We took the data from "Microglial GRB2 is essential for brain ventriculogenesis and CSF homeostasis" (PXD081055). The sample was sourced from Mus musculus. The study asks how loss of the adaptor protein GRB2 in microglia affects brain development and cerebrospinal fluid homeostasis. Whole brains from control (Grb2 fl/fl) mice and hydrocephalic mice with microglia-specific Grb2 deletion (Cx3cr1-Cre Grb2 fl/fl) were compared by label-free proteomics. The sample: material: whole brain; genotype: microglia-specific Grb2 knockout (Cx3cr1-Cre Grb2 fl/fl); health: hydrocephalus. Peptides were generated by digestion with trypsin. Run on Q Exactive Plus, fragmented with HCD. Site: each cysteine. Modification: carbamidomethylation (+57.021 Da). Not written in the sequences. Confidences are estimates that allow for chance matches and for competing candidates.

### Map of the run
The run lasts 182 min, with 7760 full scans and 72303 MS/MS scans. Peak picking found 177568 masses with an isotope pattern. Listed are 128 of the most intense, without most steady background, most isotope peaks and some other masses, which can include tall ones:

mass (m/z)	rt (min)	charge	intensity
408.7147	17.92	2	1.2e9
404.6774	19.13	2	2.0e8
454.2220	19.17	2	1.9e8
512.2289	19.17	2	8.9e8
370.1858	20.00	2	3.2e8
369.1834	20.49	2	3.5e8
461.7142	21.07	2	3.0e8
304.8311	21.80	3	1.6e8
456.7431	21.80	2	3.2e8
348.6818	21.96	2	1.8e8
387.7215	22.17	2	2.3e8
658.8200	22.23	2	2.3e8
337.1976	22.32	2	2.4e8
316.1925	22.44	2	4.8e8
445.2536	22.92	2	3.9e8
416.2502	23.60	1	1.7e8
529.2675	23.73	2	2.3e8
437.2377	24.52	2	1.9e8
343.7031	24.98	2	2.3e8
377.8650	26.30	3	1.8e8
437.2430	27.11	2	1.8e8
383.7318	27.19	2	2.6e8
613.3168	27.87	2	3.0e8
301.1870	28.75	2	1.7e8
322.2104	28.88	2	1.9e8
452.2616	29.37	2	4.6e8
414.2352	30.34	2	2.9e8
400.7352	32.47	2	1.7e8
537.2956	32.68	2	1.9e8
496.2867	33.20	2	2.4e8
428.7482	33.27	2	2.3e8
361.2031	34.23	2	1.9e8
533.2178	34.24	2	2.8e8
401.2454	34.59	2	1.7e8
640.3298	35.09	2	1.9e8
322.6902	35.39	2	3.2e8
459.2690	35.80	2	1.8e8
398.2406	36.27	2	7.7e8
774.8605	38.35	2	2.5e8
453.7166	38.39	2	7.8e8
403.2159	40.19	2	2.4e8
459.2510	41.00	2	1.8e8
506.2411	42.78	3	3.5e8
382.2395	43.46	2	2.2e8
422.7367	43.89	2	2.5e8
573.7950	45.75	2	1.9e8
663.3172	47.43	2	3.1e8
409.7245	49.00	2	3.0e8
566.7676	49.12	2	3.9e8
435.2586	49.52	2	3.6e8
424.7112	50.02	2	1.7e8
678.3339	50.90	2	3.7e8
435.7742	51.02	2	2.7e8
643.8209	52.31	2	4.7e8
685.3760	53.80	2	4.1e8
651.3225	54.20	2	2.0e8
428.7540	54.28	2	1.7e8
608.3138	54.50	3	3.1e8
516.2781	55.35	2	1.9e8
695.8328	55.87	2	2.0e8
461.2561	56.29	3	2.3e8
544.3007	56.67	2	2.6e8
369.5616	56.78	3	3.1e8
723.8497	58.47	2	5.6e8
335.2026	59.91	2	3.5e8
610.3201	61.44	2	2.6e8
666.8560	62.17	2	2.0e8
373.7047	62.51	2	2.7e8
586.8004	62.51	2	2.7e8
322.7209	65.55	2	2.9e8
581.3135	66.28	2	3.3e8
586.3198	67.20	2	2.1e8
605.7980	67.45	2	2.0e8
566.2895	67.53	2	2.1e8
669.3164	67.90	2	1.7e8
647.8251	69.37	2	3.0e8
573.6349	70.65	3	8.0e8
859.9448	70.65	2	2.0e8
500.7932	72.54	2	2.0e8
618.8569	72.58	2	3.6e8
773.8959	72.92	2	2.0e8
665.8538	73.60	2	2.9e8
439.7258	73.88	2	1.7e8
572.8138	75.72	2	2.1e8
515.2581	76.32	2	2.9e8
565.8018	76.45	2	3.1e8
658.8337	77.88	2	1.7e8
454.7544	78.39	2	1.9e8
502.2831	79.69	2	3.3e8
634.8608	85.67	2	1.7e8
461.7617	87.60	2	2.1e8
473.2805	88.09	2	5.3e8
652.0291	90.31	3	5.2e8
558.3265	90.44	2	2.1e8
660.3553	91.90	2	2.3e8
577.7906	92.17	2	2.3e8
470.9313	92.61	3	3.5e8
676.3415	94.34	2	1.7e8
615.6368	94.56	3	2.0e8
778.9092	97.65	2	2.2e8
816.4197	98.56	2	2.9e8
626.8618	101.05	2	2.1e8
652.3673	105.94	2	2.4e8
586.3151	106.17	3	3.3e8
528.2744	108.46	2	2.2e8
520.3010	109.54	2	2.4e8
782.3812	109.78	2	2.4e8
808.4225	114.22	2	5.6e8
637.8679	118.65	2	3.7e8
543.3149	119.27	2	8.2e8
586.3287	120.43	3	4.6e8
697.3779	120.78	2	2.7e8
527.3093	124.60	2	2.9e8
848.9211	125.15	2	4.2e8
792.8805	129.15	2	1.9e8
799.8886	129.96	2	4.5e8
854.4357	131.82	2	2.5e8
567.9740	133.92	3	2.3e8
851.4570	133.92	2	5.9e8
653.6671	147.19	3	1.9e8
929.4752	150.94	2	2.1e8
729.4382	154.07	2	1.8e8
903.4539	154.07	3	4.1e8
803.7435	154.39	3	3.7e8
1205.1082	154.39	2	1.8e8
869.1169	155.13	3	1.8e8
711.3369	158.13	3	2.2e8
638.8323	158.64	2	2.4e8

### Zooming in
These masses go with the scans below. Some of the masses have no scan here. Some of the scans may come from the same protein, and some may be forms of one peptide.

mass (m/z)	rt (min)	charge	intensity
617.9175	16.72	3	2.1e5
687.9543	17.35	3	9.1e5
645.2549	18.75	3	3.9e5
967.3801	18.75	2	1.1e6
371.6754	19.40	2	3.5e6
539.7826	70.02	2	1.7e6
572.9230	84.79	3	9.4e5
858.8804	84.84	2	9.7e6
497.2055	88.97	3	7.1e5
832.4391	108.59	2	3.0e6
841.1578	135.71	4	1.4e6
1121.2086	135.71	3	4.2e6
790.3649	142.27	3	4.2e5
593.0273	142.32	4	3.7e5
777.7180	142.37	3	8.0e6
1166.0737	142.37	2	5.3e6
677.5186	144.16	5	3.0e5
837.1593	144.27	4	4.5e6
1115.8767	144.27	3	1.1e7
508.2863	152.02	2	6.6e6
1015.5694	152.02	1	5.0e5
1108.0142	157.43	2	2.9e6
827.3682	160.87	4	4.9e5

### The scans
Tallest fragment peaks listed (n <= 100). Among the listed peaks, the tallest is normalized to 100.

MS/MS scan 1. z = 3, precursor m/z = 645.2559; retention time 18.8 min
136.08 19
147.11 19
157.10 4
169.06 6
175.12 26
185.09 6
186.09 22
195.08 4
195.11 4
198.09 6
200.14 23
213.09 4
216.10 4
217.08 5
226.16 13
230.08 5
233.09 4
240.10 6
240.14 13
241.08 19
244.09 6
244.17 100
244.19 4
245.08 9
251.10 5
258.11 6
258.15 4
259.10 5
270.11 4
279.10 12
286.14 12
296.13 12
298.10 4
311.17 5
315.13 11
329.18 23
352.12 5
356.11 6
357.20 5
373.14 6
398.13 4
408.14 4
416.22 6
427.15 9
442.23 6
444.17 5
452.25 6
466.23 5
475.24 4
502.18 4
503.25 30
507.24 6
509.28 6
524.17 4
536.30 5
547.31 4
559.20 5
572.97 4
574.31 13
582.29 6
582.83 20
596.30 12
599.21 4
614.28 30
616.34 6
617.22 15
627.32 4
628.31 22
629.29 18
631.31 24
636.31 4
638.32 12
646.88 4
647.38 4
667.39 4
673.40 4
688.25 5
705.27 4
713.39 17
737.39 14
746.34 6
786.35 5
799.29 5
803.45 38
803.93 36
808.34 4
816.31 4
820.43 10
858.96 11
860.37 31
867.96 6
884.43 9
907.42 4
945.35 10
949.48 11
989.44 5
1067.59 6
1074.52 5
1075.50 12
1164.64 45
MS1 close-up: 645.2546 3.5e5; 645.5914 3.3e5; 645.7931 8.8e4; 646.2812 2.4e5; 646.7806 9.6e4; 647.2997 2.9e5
Leading candidate: ANEEDEQEEGGDGASGDPK, probability 0.99
Protein: 28 kDa heat- and acid-stable phosphoprotein (Pdap1, Q3UHX2)
Annotation:
147.11,y1
169.06,b2-NH3
186.09,b2
198.09,int GAS-H2O
216.10,int GAS
226.16,y2-H2O
230.08,int GGD
244.09,int EGG
244.17,y2
270.11,int GDP
298.10,b3-NH3
315.13,b3
373.14,int NEE
416.22,y4
427.15,b4-NH3
444.17,b4
502.18,int EDEQ
503.25,y5
559.20,b5
614.28,y7-NH3
631.31,y7
688.25,b6
746.34,y8
816.31,b7
860.37,y10
945.35,b8

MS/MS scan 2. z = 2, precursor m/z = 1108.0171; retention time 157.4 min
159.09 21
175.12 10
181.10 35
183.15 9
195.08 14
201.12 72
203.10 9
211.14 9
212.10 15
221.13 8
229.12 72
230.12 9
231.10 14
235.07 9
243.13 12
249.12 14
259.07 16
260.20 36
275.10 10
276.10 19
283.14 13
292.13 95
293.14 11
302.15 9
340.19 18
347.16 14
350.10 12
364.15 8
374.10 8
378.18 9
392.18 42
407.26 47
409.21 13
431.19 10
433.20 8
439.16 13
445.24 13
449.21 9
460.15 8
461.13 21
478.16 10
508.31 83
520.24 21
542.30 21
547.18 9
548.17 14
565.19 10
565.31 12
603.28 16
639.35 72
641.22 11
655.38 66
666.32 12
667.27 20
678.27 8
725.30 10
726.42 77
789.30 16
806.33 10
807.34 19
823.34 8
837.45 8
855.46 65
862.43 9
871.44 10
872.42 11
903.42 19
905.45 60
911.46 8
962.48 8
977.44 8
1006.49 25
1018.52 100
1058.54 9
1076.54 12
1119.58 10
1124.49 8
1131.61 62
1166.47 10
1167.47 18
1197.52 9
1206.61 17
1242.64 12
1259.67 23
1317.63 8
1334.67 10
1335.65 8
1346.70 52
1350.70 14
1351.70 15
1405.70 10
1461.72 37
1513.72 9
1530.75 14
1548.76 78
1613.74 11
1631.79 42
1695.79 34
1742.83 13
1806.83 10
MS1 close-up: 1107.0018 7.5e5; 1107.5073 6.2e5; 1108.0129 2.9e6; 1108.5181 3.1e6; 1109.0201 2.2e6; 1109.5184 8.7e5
Leading candidate: DLYQM(ox)SDSQLYEAFTFLK, probability 0.99
Protein: Dihydropyrimidinase-related protein 1 (Crmp1, P97427)
Annotation:
201.12,a2
221.13,int FT-CO
229.12,b2
235.07,int M(ox)S
249.12,int FT
260.20,y2
276.10,int QM(ox)
292.13,int YQ
350.10,int M(ox)SD
364.15,int YEA
392.18,b3
407.26,y3
439.16,int YQM(ox)
478.16,int QM(ox)SD
508.31,y4
520.24,b4
603.28,b5-CH4SO
655.38,y5
667.27,b5
726.42,y6
837.45,y7-H2O
855.46,y7
903.42,y15-H2O(2+)
1018.52,y8
1131.61,y9
1197.52,b10
1242.64,y10-NH3
1259.67,y10
1346.70,y11
1461.72,y12
1530.75,y13-H2O
1548.76,y13
1631.79,y14-CH4SO
1695.79,y14
1806.83,y15-NH3

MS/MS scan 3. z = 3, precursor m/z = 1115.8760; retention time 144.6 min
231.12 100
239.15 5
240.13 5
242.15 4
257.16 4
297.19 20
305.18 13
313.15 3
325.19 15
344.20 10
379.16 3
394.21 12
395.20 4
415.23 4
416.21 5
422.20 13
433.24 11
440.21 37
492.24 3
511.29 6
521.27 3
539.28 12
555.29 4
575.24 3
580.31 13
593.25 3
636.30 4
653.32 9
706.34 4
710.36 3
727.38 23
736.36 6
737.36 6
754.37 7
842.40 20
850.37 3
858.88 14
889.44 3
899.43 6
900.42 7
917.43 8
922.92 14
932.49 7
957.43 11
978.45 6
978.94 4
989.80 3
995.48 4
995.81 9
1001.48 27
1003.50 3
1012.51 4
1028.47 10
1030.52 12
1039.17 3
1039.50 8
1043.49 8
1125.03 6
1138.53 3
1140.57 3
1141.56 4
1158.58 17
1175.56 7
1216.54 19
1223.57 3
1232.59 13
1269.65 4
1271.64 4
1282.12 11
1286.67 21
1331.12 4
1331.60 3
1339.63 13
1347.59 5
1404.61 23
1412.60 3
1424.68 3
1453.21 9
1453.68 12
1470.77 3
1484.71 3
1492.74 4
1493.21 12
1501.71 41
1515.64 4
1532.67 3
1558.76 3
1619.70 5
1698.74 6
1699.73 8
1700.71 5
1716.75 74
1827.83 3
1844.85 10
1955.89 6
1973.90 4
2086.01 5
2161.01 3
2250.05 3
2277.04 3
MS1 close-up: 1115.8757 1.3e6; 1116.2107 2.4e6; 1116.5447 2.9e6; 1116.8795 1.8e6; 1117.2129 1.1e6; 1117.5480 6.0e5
Leading candidate: MVIPGGIDVNTYLQKPSQGMTSADDFFQGTK, probability 0.99
Protein: Dihydropyrimidinase-related protein 1 (Crmp1, P97427)
Annotation:
231.12,b2
242.15,int LQ
257.16,int QK
305.18,y3
313.15,int PSQ
325.19,int IPGG
344.20,b3
379.16,int NTY
415.23,y4-H2O
416.21,y4-NH3
433.24,y4
440.21,int PGGID
492.24,int NTYL
539.28,int PGGIDV
555.29,b6
580.31,y5
727.38,y6
842.40,y7
850.37,y16-NH3(2+)
858.88,y16(2+)
922.92,y17(2+)
957.43,y8
978.45,y18-NH3(2+)
1001.48,y28(3+)
1028.47,y9
1039.17,y29(3+)
1039.50,y29(3+) isotope
1043.49,y19(2+)
1125.03,y20(2+)
1175.56,y21(2+)
1216.54,y11
1223.57,y22-H2O(2+)
1232.59,y22(2+)
1282.12,y23(2+)
1331.12,y24-NH3(2+)
1339.63,y24(2+)
1347.59,y12
1404.61,y13
1424.68,y26(2+)
1493.21,y28-NH3(2+)
1501.71,y28(2+)
1515.64,y14-NH3
1532.67,y14
1619.70,y15
1698.74,y16-H2O
1699.73,y16-NH3
1716.75,y16
1827.83,y17-NH3
1844.85,y17
1955.89,y18-NH3
2086.01,y19

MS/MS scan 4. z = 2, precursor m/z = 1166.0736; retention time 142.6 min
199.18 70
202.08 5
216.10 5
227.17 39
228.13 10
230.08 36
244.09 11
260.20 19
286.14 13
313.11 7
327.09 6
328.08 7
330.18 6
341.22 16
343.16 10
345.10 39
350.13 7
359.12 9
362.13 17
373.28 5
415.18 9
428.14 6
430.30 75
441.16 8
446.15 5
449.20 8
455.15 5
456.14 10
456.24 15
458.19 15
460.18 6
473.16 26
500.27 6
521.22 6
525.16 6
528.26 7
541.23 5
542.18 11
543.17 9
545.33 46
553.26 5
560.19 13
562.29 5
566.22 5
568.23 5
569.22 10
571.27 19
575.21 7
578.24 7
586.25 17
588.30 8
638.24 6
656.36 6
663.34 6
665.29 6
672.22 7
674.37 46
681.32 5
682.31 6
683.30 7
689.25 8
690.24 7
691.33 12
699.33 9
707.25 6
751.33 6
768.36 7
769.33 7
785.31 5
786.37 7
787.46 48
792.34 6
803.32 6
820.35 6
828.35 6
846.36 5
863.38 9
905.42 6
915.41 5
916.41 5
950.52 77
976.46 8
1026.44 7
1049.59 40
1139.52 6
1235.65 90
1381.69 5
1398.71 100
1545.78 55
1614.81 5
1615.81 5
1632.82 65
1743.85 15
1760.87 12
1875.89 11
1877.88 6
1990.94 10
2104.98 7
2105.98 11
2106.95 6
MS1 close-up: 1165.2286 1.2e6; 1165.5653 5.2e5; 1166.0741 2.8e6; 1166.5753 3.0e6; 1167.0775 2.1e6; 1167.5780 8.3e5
Leading candidate: IINDDQSFYADVYLEDGLIK, probability 0.99
Protein: Dihydropyrimidinase-related protein 1 (Crmp1, P97427)
Annotation:
199.18,a2
202.08,int ND-CO
216.10,int QS
227.17,b2
228.13,int IN
230.08,int ND
244.09,int DQ
260.20,y2
286.14,int ADV
341.22,b3
343.16,int IND
345.10,int NDD
350.13,int YAD
359.12,int DDQ
373.28,y3
415.18,int LEDG
430.30,y4
446.15,int DDQS
449.20,int YADV
456.24,b4
458.19,int INDD
473.16,int NDDQ
521.22,int YLED
545.33,y5
553.26,b5-H2O
571.27,b5
656.36,y6-H2O
674.37,y6
681.32,b6-H2O
682.31,b6-NH3
699.33,b6
769.33,b7-NH3
786.37,b7
787.46,y7
916.41,b8-NH3
950.52,y8
1049.59,y9
1235.65,y11
1381.69,y12-NH3
1398.71,y12
1545.78,y13
1614.81,y14-H2O
1615.81,y14-H2O isotope
1632.82,y14
1743.85,y15-NH3
1760.87,y15
1875.89,y16
1990.94,y17
2104.98,y18
2105.98,y18 isotope

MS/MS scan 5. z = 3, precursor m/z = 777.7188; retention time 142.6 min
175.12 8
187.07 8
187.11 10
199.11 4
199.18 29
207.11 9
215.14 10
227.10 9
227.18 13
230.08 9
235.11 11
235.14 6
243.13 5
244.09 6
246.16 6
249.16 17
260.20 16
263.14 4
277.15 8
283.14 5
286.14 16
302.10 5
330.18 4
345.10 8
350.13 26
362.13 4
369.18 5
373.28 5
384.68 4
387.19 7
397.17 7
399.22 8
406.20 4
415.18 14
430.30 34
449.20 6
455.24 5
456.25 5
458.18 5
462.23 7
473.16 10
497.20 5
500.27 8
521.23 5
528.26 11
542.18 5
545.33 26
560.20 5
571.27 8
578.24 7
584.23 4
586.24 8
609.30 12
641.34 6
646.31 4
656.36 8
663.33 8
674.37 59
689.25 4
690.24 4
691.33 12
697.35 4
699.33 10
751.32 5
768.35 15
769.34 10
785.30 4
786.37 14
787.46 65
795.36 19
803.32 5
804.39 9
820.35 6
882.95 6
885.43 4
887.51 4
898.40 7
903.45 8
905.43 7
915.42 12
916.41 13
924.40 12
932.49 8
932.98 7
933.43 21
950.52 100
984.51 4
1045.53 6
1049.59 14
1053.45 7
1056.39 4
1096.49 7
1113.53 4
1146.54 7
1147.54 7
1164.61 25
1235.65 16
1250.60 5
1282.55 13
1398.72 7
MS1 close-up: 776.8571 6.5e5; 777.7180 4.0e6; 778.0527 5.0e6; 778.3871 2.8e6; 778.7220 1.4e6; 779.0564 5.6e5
Same neutral mass as scan 4, at another charge and at about the same time. Recurring here: that scan's y4, y5, y6, y7, y8, y9, y11 and y12.
Leading candidate: IINDDQSFYADVYLEDGLIK, probability 0.99
Protein: Dihydropyrimidinase-related protein 1 (Crmp1, P97427)
Annotation:
187.07,int AD
199.18,a2
207.11,int SF-CO
215.14,int LE-CO
227.18,b2
230.08,int ND
235.11,int SF
235.14,int VY-CO
243.13,int LE
244.09,int DQ
249.16,int YL-CO
260.20,y2
263.14,int VY
277.15,int YL
286.14,int ADV
302.10,int EDG
345.10,int NDD
350.13,int YAD
373.28,y3
399.22,int DGLI
406.20,int YLE
415.18,int LEDG
430.30,y4
449.20,int YADV
456.25,b4
473.16,int NDDQ
497.20,int FYAD
521.23,int YLED
545.33,y5
571.27,b5
656.36,y6-H2O
674.37,y6
699.33,b6
768.35,b7-H2O
769.34,b7-NH3
786.37,b7
787.46,y7
905.43,a8
915.42,b8-H2O
916.41,b8-NH3
933.43,b8
950.52,y8
1049.59,y9
1096.49,b9
1164.61,y10
1235.65,y11
1282.55,b11
1398.72,y12

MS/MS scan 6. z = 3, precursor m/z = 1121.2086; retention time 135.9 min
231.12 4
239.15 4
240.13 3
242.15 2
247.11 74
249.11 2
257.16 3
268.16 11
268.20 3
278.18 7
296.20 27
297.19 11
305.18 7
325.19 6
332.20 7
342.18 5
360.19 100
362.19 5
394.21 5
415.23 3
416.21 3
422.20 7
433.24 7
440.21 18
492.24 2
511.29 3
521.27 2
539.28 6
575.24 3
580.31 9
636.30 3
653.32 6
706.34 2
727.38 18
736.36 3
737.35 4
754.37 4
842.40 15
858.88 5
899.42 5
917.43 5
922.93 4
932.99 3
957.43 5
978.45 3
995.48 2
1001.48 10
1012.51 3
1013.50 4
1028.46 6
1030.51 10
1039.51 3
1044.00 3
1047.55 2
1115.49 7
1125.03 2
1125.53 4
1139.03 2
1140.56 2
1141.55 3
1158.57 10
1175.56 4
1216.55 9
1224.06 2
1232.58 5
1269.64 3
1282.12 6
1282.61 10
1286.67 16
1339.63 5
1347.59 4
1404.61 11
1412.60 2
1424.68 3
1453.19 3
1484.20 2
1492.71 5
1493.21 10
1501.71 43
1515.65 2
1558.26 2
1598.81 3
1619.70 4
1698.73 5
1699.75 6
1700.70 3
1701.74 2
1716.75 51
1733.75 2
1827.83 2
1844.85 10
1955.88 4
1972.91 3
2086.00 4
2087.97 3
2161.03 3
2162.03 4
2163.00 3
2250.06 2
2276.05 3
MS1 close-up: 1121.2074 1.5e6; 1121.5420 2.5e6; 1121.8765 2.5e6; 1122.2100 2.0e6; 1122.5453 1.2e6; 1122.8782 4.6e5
Compared with scan 3, the neutral mass is about 16.00 Da heavier. Recurring here: that scan's y20(2+), y21(2+), y22(2+), y23(2+), y24(2+), y26(2+), y28(2+) and y28(3+). Shifted by that mass: scan 3's b2 to 247.11, b3 to 360.19.
Leading candidate: M(ox)VIPGGIDVNTYLQKPSQGMTSADDFFQGTK, probability 0.99
Protein: Dihydropyrimidinase-related protein 1 (Crmp1, P97427)
Annotation:
242.15,int LQ
247.11,b2
257.16,int QK
268.16,int IPG
296.20,b3-CH4SO
305.18,y3
325.19,int IPGG
332.20,a3
342.18,b3-H2O
360.19,b3
415.23,y4-H2O
416.21,y4-NH3
433.24,y4
440.21,int PGGID
492.24,int NTYL
539.28,int PGGIDV
580.31,y5
727.38,y6
842.40,y7
858.88,y16(2+)
922.93,y17(2+)
957.43,y8
978.45,y18-NH3(2+)
995.48,b10-NH3
1001.48,y28(3+)
1012.51,b10
1028.46,y9
1115.49,y10
1125.03,y20(2+)
1125.53,y20(2+) isotope
1158.57,b22-H2O(2+)
1175.56,y21(2+)
1216.55,y11
1224.06,y22-NH3(2+)
1232.58,y22(2+)
1282.12,y23(2+)
1339.63,y24(2+)
1347.59,y12
1404.61,y13
1424.68,y26(2+)
1453.19,y27(2+)
1492.71,y28-H2O(2+)
1493.21,y28-NH3(2+)
1501.71,y28(2+)
1515.65,y14-NH3
1558.26,y29(2+)
1619.70,y15
1698.73,y16-H2O
1699.75,y16-NH3
1716.75,y16
1827.83,y17-NH3
1844.85,y17
1955.88,y18-NH3
1972.91,y18
2086.00,y19

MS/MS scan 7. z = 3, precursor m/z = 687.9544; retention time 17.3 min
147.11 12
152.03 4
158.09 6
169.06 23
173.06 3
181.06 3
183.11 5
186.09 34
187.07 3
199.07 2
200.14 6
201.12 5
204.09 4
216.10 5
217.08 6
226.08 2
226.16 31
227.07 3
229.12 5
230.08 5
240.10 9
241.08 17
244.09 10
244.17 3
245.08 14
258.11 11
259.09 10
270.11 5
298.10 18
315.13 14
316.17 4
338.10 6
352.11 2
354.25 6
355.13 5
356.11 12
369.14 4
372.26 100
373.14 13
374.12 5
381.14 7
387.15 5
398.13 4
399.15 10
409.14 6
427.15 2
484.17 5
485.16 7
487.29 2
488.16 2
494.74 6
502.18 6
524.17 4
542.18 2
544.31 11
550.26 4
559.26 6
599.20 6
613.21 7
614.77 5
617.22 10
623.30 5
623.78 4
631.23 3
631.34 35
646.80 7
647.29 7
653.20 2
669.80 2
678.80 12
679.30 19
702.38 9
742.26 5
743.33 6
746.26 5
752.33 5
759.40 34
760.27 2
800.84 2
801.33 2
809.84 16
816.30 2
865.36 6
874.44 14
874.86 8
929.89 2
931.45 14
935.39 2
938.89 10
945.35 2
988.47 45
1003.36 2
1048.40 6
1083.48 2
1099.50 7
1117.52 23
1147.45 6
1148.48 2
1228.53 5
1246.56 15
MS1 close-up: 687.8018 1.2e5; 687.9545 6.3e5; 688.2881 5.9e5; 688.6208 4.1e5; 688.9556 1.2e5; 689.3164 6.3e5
Against scan 1, the neutral mass is about 128.10 Da heavier. Shared peaks include scan 1's b2, b3, b7, b8 and y1. Shifted by that mass: that scan's y2 to 372.26 (y3 here), y4 to 544.31 (y5 here), y5 to 631.34 (y6 here), y7 to 759.40 (y8 here), y8 to 874.44 (y9 here).
Leading candidate: ANEEDEQEEGGDGASGDPKK, probability 0.99
Protein: 28 kDa heat- and acid-stable phosphoprotein (Pdap1, Q3UHX2)
Annotation:
147.11,y1
158.09,a2
169.06,b2-NH3
173.06,int GD
186.09,b2
187.07,int EG
216.10,int GAS
217.08,int ED-CO
226.08,int NE-H2O
226.16,int PK
227.07,int ED-H2O
230.08,int GGD
240.10,int EQ-H2O
241.08,int EE-H2O
244.09,int NE
245.08,int ED
258.11,int EQ
259.09,int EE
270.11,int GDP
298.10,b3-NH3
315.13,b3
316.17,y6(2+)
354.25,y3-H2O
355.13,int NEE-H2O
356.11,int EED-H2O
369.14,int EQE-H2O
372.26,y3
373.14,int NEE
374.12,int EED
387.15,int EQE
427.15,b4-NH3
487.29,y4
488.16,int NEED
494.74,y11(2+)
502.18,int EDEQ
542.18,b5-NH3
544.31,y5
550.26,y12-H2O(2+)
559.26,y12(2+)
614.77,y13-H2O(2+)
623.78,y13(2+)
631.34,y6
678.80,y14-H2O(2+)
679.30,y14-NH3(2+)
702.38,y7
743.33,y15-H2O(2+)
752.33,y15(2+)
759.40,y8
800.84,y16-H2O(2+)
801.33,y16-NH3(2+)
809.84,y16(2+)
816.30,b7
865.36,y17-H2O(2+)
874.44,y9
929.89,y18-H2O(2+)
931.45,y10
938.89,y18(2+)
945.35,b8
988.47,y11
1099.50,y12-H2O
1117.52,y12
1228.53,y13-H2O
1246.56,y13

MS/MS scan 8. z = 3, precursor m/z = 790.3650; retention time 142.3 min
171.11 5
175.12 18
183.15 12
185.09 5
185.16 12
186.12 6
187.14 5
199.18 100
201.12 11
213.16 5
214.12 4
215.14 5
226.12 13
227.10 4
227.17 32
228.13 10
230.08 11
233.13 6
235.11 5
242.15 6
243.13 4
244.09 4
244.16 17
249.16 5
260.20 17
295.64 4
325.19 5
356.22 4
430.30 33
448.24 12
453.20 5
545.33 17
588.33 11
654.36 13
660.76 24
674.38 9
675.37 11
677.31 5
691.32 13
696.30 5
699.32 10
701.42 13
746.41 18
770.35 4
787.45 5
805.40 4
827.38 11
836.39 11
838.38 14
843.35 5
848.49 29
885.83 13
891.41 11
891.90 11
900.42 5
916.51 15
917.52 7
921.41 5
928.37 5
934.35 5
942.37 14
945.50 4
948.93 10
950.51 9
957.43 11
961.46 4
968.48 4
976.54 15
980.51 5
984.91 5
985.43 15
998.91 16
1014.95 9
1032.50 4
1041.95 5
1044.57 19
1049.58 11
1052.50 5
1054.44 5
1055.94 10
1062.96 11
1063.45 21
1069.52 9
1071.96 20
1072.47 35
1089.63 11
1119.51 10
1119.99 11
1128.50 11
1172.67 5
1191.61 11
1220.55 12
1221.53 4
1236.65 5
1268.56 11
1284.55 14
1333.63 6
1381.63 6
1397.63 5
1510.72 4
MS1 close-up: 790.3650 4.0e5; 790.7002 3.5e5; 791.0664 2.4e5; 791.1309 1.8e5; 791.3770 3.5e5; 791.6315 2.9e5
Compared with scan 5, the neutral mass is about 37.94 Da heavier. The peaks in common include scan 5's b6, y2, y4, y5, y6, y7, y8 and y9.
Leading candidate: IINDDQSFYADVYLEDGLIK and a calcium ion in place of two protons (+37.947 Da), position not fixed by the fragments, probability 0.90
Protein: Dihydropyrimidinase-related protein 1 (Crmp1, P97427)
Annotation:
187.14,y3(2+)
199.18,a2
227.17,b2
260.20,y2
430.30,y4
545.33,y5
674.38,y6
699.32,b6
787.45,y7
827.38,y14-NH3(2+)
891.41,y15-NH3(2+)
948.93,y16-NH3(2+)
950.51,y8
957.43,y16(2+)
1014.95,y17(2+)
1049.58,y9
1062.96,y18-H2O(2+)
1063.45,y18-NH3(2+)
1071.96,y18(2+)
1072.47,y18(2+) isotope
1119.51,y19-H2O(2+)
1119.99,y19-NH3(2+)
1128.50,y19(2+)

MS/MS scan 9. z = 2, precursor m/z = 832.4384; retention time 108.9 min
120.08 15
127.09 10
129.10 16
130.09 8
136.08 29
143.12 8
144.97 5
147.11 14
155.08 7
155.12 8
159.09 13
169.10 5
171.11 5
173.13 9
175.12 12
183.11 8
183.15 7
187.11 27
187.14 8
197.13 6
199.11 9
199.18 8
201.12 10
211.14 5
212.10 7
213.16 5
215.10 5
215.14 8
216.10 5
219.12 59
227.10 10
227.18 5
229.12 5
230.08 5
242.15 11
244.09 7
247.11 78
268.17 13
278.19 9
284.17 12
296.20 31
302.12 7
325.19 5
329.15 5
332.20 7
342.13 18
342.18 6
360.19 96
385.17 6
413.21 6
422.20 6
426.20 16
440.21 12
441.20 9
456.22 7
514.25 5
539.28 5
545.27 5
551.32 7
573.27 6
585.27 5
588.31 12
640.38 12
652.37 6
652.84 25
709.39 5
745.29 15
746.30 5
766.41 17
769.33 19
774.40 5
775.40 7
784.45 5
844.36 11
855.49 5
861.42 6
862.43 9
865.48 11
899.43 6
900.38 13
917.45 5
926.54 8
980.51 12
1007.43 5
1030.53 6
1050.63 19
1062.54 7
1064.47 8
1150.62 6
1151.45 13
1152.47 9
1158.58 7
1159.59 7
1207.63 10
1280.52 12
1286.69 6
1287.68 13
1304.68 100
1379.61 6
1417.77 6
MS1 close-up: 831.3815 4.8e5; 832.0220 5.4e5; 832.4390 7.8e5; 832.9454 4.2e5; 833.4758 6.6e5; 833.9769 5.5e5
Compared with scan 6, this peptide measures about 1697.74 Da lighter. The peaks in common include that scan's b2 and b3. Moved by the same mass, divided by the ion's charge: that scan's y28(2+) to 652.84 (y12(2+) here), y29(2+) to 709.39 (y13(2+) here).
Leading candidate: M(ox)VIPGGIDVNTYLQK, probability 0.99
Protein: Dihydropyrimidinase-related protein 1 (Crmp1, P97427)
Annotation:
127.09,int PG-CO
129.10,y1-H2O
130.09,y1-NH3
136.08,immonium Y
143.12,int GI-CO
147.11,y1
155.08,int PG
171.11,int GI
183.11,b2-CH4SO
183.15,int IP-CO
187.11,int DV-CO
201.12,int ID-CO
211.14,int IP
212.10,int PGG
213.16,int VI
215.10,int DV
216.10,int NT
219.12,a2
229.12,int ID
242.15,int LQ
247.11,b2
268.17,int IPG
296.20,b3-CH4SO
325.19,int IPGG
329.15,int DVN
332.20,a3
342.18,b3-H2O
360.19,b3
440.21,int PGGID
539.28,int PGGIDV
551.32,y4
652.37,y5
652.84,y12(2+)
709.39,y13(2+)
766.41,y6
865.48,y7
980.51,y8
1150.62,y10
1207.63,y11
1286.69,y12-H2O
1287.68,y12-NH3
1304.68,y12
1417.77,y13

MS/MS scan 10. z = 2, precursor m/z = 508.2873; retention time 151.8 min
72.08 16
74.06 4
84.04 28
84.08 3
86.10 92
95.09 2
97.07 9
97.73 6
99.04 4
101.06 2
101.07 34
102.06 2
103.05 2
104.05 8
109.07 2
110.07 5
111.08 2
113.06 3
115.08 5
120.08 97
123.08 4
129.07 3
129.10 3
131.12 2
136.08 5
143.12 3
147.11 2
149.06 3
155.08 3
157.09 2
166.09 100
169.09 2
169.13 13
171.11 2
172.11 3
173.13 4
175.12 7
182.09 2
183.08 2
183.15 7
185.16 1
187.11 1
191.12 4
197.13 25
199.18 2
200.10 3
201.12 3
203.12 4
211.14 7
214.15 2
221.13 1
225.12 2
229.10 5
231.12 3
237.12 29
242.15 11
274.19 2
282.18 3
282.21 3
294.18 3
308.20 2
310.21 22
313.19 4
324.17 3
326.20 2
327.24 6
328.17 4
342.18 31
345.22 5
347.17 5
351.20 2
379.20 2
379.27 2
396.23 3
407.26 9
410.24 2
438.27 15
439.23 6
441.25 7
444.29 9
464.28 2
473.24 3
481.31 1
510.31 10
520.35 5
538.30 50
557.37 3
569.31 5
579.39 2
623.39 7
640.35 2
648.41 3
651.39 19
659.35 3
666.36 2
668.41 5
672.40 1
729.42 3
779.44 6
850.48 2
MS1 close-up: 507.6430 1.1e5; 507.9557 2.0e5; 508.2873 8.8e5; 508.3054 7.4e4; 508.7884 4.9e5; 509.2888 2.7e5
Leading candidate: MPIPVIQAF, probability 0.99
Protein: Fumarate hydratase, mitochondrial (Fh, P97807)
Annotation:
72.08,immonium V
84.04,immonium Q-NH3
86.10,immonium L/I
101.07,immonium Q
104.05,immonium M
120.08,immonium F
166.09,y1
169.13,int PV-CO
172.11,int QA-CO
183.15,int PI-CO
197.13,int PV
200.10,int QA
211.14,int PI
214.15,int IQ-CO
229.10,b2
237.12,y2
242.15,int IQ
308.20,int PIP
310.21,int IPV
313.19,int IQA
324.17,b3-H2O
342.18,b3
347.17,y3-H2O
407.26,int PIPV
438.27,int PVIQ
510.31,a5
520.35,int PIPVI
538.30,b5
623.39,a6
648.41,int PIPVIQ
651.39,b6
779.44,b7
850.48,b8

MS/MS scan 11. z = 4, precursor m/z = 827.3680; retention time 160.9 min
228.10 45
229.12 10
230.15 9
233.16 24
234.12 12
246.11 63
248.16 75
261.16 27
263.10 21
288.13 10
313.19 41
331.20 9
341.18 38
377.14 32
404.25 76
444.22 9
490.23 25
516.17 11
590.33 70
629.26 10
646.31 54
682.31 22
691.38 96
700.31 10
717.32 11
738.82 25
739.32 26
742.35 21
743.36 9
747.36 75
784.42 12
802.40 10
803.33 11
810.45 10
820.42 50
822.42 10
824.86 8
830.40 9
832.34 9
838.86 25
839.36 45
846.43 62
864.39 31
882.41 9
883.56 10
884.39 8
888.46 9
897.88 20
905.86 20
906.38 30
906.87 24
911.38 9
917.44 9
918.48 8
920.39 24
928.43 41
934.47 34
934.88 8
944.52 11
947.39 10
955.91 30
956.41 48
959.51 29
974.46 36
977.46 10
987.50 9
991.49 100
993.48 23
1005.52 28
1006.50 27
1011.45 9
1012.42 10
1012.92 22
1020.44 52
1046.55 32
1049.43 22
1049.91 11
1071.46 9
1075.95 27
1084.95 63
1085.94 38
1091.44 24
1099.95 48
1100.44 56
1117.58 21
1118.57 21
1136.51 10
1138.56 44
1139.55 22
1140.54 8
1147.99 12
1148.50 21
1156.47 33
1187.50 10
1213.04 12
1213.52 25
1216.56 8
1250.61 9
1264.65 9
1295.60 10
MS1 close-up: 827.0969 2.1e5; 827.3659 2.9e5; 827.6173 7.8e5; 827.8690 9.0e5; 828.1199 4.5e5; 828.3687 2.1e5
Leading candidate: SGTIFDNFLITNDEAYAEEFGNETWGVTK plus a potassium ion in place of a proton (+37.956 Da), site not determined, probability 0.90
Protein: Calreticulin (Calr, P14211)
Annotation:
228.10,b3-H2O
230.15,y2-H2O
246.11,b3
248.16,y2
341.18,b4-H2O
377.14,int FDN
404.25,y4
490.23,int IFDN
590.33,y5
691.38,y6
717.32,b7-H2O
802.40,y7-H2O
820.42,y7
864.39,b8-H2O
882.41,b8
917.44,y8-NH3
934.47,y8
934.88,y16(2+)
974.46,y9-NH3
977.46,b9-H2O
991.49,y9
1049.43,y18(2+)
1091.44,y19-NH3(2+)
1099.95,y19(2+)
1138.56,y10
1147.99,y20-NH3(2+)
1148.50,y20-NH3(2+) isotope
1156.47,y20(2+)
1213.04,y21(2+)

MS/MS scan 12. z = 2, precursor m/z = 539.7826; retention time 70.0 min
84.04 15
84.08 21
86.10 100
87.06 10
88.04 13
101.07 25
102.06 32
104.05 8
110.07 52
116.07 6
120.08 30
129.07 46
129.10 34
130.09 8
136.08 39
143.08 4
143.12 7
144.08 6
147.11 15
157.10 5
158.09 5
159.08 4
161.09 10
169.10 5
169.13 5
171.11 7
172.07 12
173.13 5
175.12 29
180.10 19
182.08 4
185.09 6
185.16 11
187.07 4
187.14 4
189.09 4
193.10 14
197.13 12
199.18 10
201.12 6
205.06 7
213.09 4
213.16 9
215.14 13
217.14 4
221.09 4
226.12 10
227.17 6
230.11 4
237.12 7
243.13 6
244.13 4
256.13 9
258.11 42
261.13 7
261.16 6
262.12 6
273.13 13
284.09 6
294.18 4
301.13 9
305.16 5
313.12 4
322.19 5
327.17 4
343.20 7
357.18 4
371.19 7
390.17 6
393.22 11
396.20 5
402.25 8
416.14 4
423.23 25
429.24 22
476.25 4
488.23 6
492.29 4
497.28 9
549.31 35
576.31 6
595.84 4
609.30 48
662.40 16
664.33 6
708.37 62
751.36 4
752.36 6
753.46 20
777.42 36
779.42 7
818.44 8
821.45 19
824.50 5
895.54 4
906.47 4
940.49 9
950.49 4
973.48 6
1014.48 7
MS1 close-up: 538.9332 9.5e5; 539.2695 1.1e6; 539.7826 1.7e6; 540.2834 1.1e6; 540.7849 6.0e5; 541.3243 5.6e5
Leading candidate: GAEIVADTFR, probability 0.99
Protein: Putative hydrolase DDAH2 (Ddah2, Q99LD8)
Annotation:
84.04,immonium E-H2O
86.10,immonium L/I
88.04,immonium D
101.07,a2
102.06,immonium E
120.08,immonium F
129.07,b2
158.09,y1-NH3
175.12,y1
230.11,a3
258.11,b3
322.19,y2
343.20,a4
371.19,b4
423.23,y3
609.30,y5
708.37,y6
821.45,y7
950.49,y8

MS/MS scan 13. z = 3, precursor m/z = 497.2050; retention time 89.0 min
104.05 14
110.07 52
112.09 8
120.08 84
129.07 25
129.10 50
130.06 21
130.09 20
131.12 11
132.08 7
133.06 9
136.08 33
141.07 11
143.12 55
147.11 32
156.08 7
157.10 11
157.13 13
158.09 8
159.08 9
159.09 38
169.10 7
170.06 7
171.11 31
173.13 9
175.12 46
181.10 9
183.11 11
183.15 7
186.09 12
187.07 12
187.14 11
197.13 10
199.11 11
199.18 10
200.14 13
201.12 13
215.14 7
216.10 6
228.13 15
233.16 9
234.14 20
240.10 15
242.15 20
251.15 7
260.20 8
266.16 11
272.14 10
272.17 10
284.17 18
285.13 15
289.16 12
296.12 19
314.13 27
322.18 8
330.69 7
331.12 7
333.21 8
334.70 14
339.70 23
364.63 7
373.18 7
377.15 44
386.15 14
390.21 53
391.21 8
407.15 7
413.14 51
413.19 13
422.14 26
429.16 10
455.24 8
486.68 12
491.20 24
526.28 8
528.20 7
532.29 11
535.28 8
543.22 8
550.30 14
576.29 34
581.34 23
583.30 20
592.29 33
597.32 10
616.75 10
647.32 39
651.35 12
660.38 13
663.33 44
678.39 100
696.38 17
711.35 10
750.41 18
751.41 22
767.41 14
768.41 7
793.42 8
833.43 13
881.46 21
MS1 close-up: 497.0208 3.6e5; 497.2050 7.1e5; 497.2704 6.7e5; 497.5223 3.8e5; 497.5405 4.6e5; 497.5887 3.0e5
Leading candidate: EQFLDGDAWTNR and a calcium ion in place of two protons (+37.947 Da), position not fixed by the fragments, probability 0.90
Protein: Calreticulin (Calr, P14211)
Annotation:
112.09,immonium R-NH3
120.08,immonium F
158.09,y1-NH3
159.09,immonium W
175.12,y1
240.10,b2-H2O
272.14,y2-NH3
289.16,y2
373.18,y3-NH3
390.21,y3
429.16,y7(2+)
486.68,y8(2+)
491.20,p-H2O(3+)
543.22,y9(2+)
576.29,y4
616.75,y10(2+)
647.32,y5

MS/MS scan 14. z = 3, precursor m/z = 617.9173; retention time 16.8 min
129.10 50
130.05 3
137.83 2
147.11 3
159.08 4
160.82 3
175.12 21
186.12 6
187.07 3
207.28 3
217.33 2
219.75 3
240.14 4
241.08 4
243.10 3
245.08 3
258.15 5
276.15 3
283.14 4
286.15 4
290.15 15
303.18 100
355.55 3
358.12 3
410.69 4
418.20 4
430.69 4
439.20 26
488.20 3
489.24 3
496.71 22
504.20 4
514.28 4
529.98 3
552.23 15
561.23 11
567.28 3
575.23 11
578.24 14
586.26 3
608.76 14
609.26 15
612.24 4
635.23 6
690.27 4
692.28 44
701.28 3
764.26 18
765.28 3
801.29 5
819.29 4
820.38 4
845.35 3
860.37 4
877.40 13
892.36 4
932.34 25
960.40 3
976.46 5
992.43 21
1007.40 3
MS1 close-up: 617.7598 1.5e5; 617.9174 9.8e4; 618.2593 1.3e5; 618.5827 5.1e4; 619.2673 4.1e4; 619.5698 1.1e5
Leading candidate: KEEEEAEDKEDDDDR, probability 0.99
Protein: Calreticulin (Calr, P14211)
Annotation:
175.12,y1
240.14,b2-H2O
258.15,b2
290.15,y2
504.20,y8(2+)
609.26,b10(2+)
612.24,p-NH3(3+)
635.23,y5
845.35,b7
892.36,y7
1007.40,y8

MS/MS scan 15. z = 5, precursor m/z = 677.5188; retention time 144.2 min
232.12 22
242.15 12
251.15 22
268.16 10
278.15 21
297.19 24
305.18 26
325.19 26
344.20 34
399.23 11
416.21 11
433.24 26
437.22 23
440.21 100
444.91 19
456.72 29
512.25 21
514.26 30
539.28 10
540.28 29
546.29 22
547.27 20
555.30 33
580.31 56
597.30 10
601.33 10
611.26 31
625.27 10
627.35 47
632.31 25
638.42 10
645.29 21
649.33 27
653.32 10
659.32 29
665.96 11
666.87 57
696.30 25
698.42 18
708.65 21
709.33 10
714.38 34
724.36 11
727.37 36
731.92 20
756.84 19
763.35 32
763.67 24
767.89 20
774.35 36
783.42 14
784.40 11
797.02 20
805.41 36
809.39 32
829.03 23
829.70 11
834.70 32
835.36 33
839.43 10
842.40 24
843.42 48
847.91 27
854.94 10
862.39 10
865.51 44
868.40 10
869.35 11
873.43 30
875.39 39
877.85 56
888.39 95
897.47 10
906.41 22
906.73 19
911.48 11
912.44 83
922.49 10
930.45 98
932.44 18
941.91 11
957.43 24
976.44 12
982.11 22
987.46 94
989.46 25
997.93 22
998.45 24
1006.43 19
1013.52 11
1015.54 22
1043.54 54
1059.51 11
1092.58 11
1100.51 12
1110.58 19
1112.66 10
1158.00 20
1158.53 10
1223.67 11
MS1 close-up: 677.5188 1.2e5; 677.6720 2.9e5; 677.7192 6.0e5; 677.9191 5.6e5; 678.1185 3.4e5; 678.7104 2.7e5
Leading candidate: MVIPGGIDVNTYLQKPSQGMTSADDFFQGTK with a calcium ion in place of two protons (+37.947 Da); the site is not settled, probability 0.40
Protein: Dihydropyrimidinase-related protein 1 (Crmp1, P97427), if the peptide is right
Annotation:
305.18,y3
344.20,b3
416.21,y4-NH3
433.24,y4
555.30,b6
580.31,y5
708.65,y19(3+)
727.37,y6
834.70,y22(3+)
842.40,y7
869.35,y16-NH3(2+)
877.85,y16(2+)

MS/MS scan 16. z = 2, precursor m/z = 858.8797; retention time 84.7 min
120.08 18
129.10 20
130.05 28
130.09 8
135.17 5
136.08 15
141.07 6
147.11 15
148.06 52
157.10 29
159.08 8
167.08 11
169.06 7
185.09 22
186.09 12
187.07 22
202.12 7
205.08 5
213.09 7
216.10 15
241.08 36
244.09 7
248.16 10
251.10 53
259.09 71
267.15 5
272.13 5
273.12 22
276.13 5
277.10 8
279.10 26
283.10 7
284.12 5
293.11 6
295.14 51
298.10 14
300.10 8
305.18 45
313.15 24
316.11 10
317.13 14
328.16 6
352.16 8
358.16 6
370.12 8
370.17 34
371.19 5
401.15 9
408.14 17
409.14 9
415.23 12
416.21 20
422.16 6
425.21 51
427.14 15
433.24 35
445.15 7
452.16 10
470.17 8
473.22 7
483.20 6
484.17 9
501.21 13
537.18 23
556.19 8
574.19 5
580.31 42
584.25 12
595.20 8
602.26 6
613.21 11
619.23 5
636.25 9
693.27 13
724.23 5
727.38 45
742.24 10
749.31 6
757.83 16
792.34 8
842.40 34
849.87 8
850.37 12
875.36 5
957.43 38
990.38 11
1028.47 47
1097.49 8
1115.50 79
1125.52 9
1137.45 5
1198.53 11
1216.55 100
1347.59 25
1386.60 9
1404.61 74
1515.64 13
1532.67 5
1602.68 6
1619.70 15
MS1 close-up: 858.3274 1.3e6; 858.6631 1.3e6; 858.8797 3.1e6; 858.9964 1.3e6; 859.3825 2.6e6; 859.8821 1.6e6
Against scan 3, the neutral mass is about 1628.86 Da lighter. Recurring here: that scan's y7, y8, y9, y11, y12, y13, y14 and y15.
Leading candidate: PSQGMTSADDFFQGTK, probability 0.99
Protein: Dihydropyrimidinase-related protein 1 (Crmp1, P97427)
Annotation:
120.08,immonium F
129.10,y1-H2O
130.09,y1-NH3
141.07,int SA-H2O
147.11,y1
157.10,a2
159.08,int SA
167.08,b2-H2O
185.09,b2
186.09,int QG
187.07,int AD
216.10,int SQ
248.16,y2
273.12,int SQG
276.13,int FQ
295.14,b3-H2O
305.18,y3
313.15,b3
317.13,int QGM
352.16,b4-H2O
370.17,b4
415.23,y4-H2O
416.21,y4-NH3
433.24,y4
473.22,a5
483.20,b5-H2O
501.21,b5
580.31,y5
584.25,b6-H2O
602.26,b6
727.38,y6
757.83,y14-H2O(2+)
842.40,y7
849.87,p-H2O(2+)
850.37,p-NH3(2+)
875.36,b9
957.43,y8
990.38,b10
1028.47,y9
1097.49,y10-H2O
1115.50,y10
1137.45,b11
1198.53,y11-H2O
1216.55,y11
1347.59,y12
1386.60,y13-H2O
1404.61,y13
1515.64,y14-NH3
1532.67,y14
1602.68,y15-NH3
1619.70,y15

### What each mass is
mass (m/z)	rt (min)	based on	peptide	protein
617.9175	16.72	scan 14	KEEEEAEDKEDDDDR	Calr
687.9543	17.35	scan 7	ANEEDEQEEGGDGASGDPKK	Pdap1
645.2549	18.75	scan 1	ANEEDEQEEGGDGASGDPK	Pdap1
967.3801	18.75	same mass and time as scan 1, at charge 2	ANEEDEQEEGGDGASGDPK	Pdap1
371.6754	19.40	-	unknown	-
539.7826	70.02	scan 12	GAEIVADTFR	Ddah2
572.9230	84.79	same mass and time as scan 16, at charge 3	PSQGMTSADDFFQGTK	Crmp1
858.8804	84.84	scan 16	PSQGMTSADDFFQGTK	Crmp1
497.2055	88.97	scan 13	EQFLDGDAWTNR, carrying a calcium ion in place of two protons (+37.947 Da) at an undetermined site	Calr
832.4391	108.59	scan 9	M(ox)VIPGGIDVNTYLQK	Crmp1
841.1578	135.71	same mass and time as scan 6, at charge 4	M(ox)VIPGGIDVNTYLQKPSQGMTSADDFFQGTK	Crmp1
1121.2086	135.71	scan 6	M(ox)VIPGGIDVNTYLQKPSQGMTSADDFFQGTK	Crmp1
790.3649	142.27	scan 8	IINDDQSFYADVYLEDGLIK with a calcium ion in place of two protons (+37.947 Da) (unlocalised)	Crmp1
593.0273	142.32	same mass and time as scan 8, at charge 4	IINDDQSFYADVYLEDGLIK plus a calcium ion in place of two protons (+37.947 Da), site not determined	Crmp1
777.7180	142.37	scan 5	IINDDQSFYADVYLEDGLIK	Crmp1
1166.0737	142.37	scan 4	IINDDQSFYADVYLEDGLIK	Crmp1
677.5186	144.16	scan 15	MVIPGGIDVNTYLQKPSQGMTSADDFFQGTK with a calcium ion in place of two protons (+37.947 Da); the site is not settled (only a guess)	Crmp1, if the peptide is right
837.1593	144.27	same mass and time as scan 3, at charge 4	MVIPGGIDVNTYLQKPSQGMTSADDFFQGTK	Crmp1
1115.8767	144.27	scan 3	MVIPGGIDVNTYLQKPSQGMTSADDFFQGTK	Crmp1
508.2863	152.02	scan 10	MPIPVIQAF	Fh
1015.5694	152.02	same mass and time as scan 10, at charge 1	MPIPVIQAF	Fh
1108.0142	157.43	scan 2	DLYQM(ox)SDSQLYEAFTFLK	Crmp1
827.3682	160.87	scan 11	SGTIFDNFLITNDEAYAEEFGNETWGVTK, carrying a potassium ion in place of a proton (+37.956 Da) at an undetermined site	Calr

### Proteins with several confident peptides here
- Scans 1 and 7: 2 peptides of 28 kDa heat- and acid-stable phosphoprotein (Pdap1, Q3UHX2). These scans cover residues 34-53 of its 181 residues.
- Scans 2, 3, 4, 5, 6, 8, 9 and 16: 5 peptides of Dihydropyrimidinase-related protein 1 (Crmp1, P97427). These scans cover residues 24-43, 64-94 and 172-189 of its 572 residues. Scan 15 may belong here too.
- Scans 11, 13 and 14: 3 peptides of Calreticulin (Calr, P14211). These scans cover residues 25-36, 323-351 and 377-391 of its 416 residues.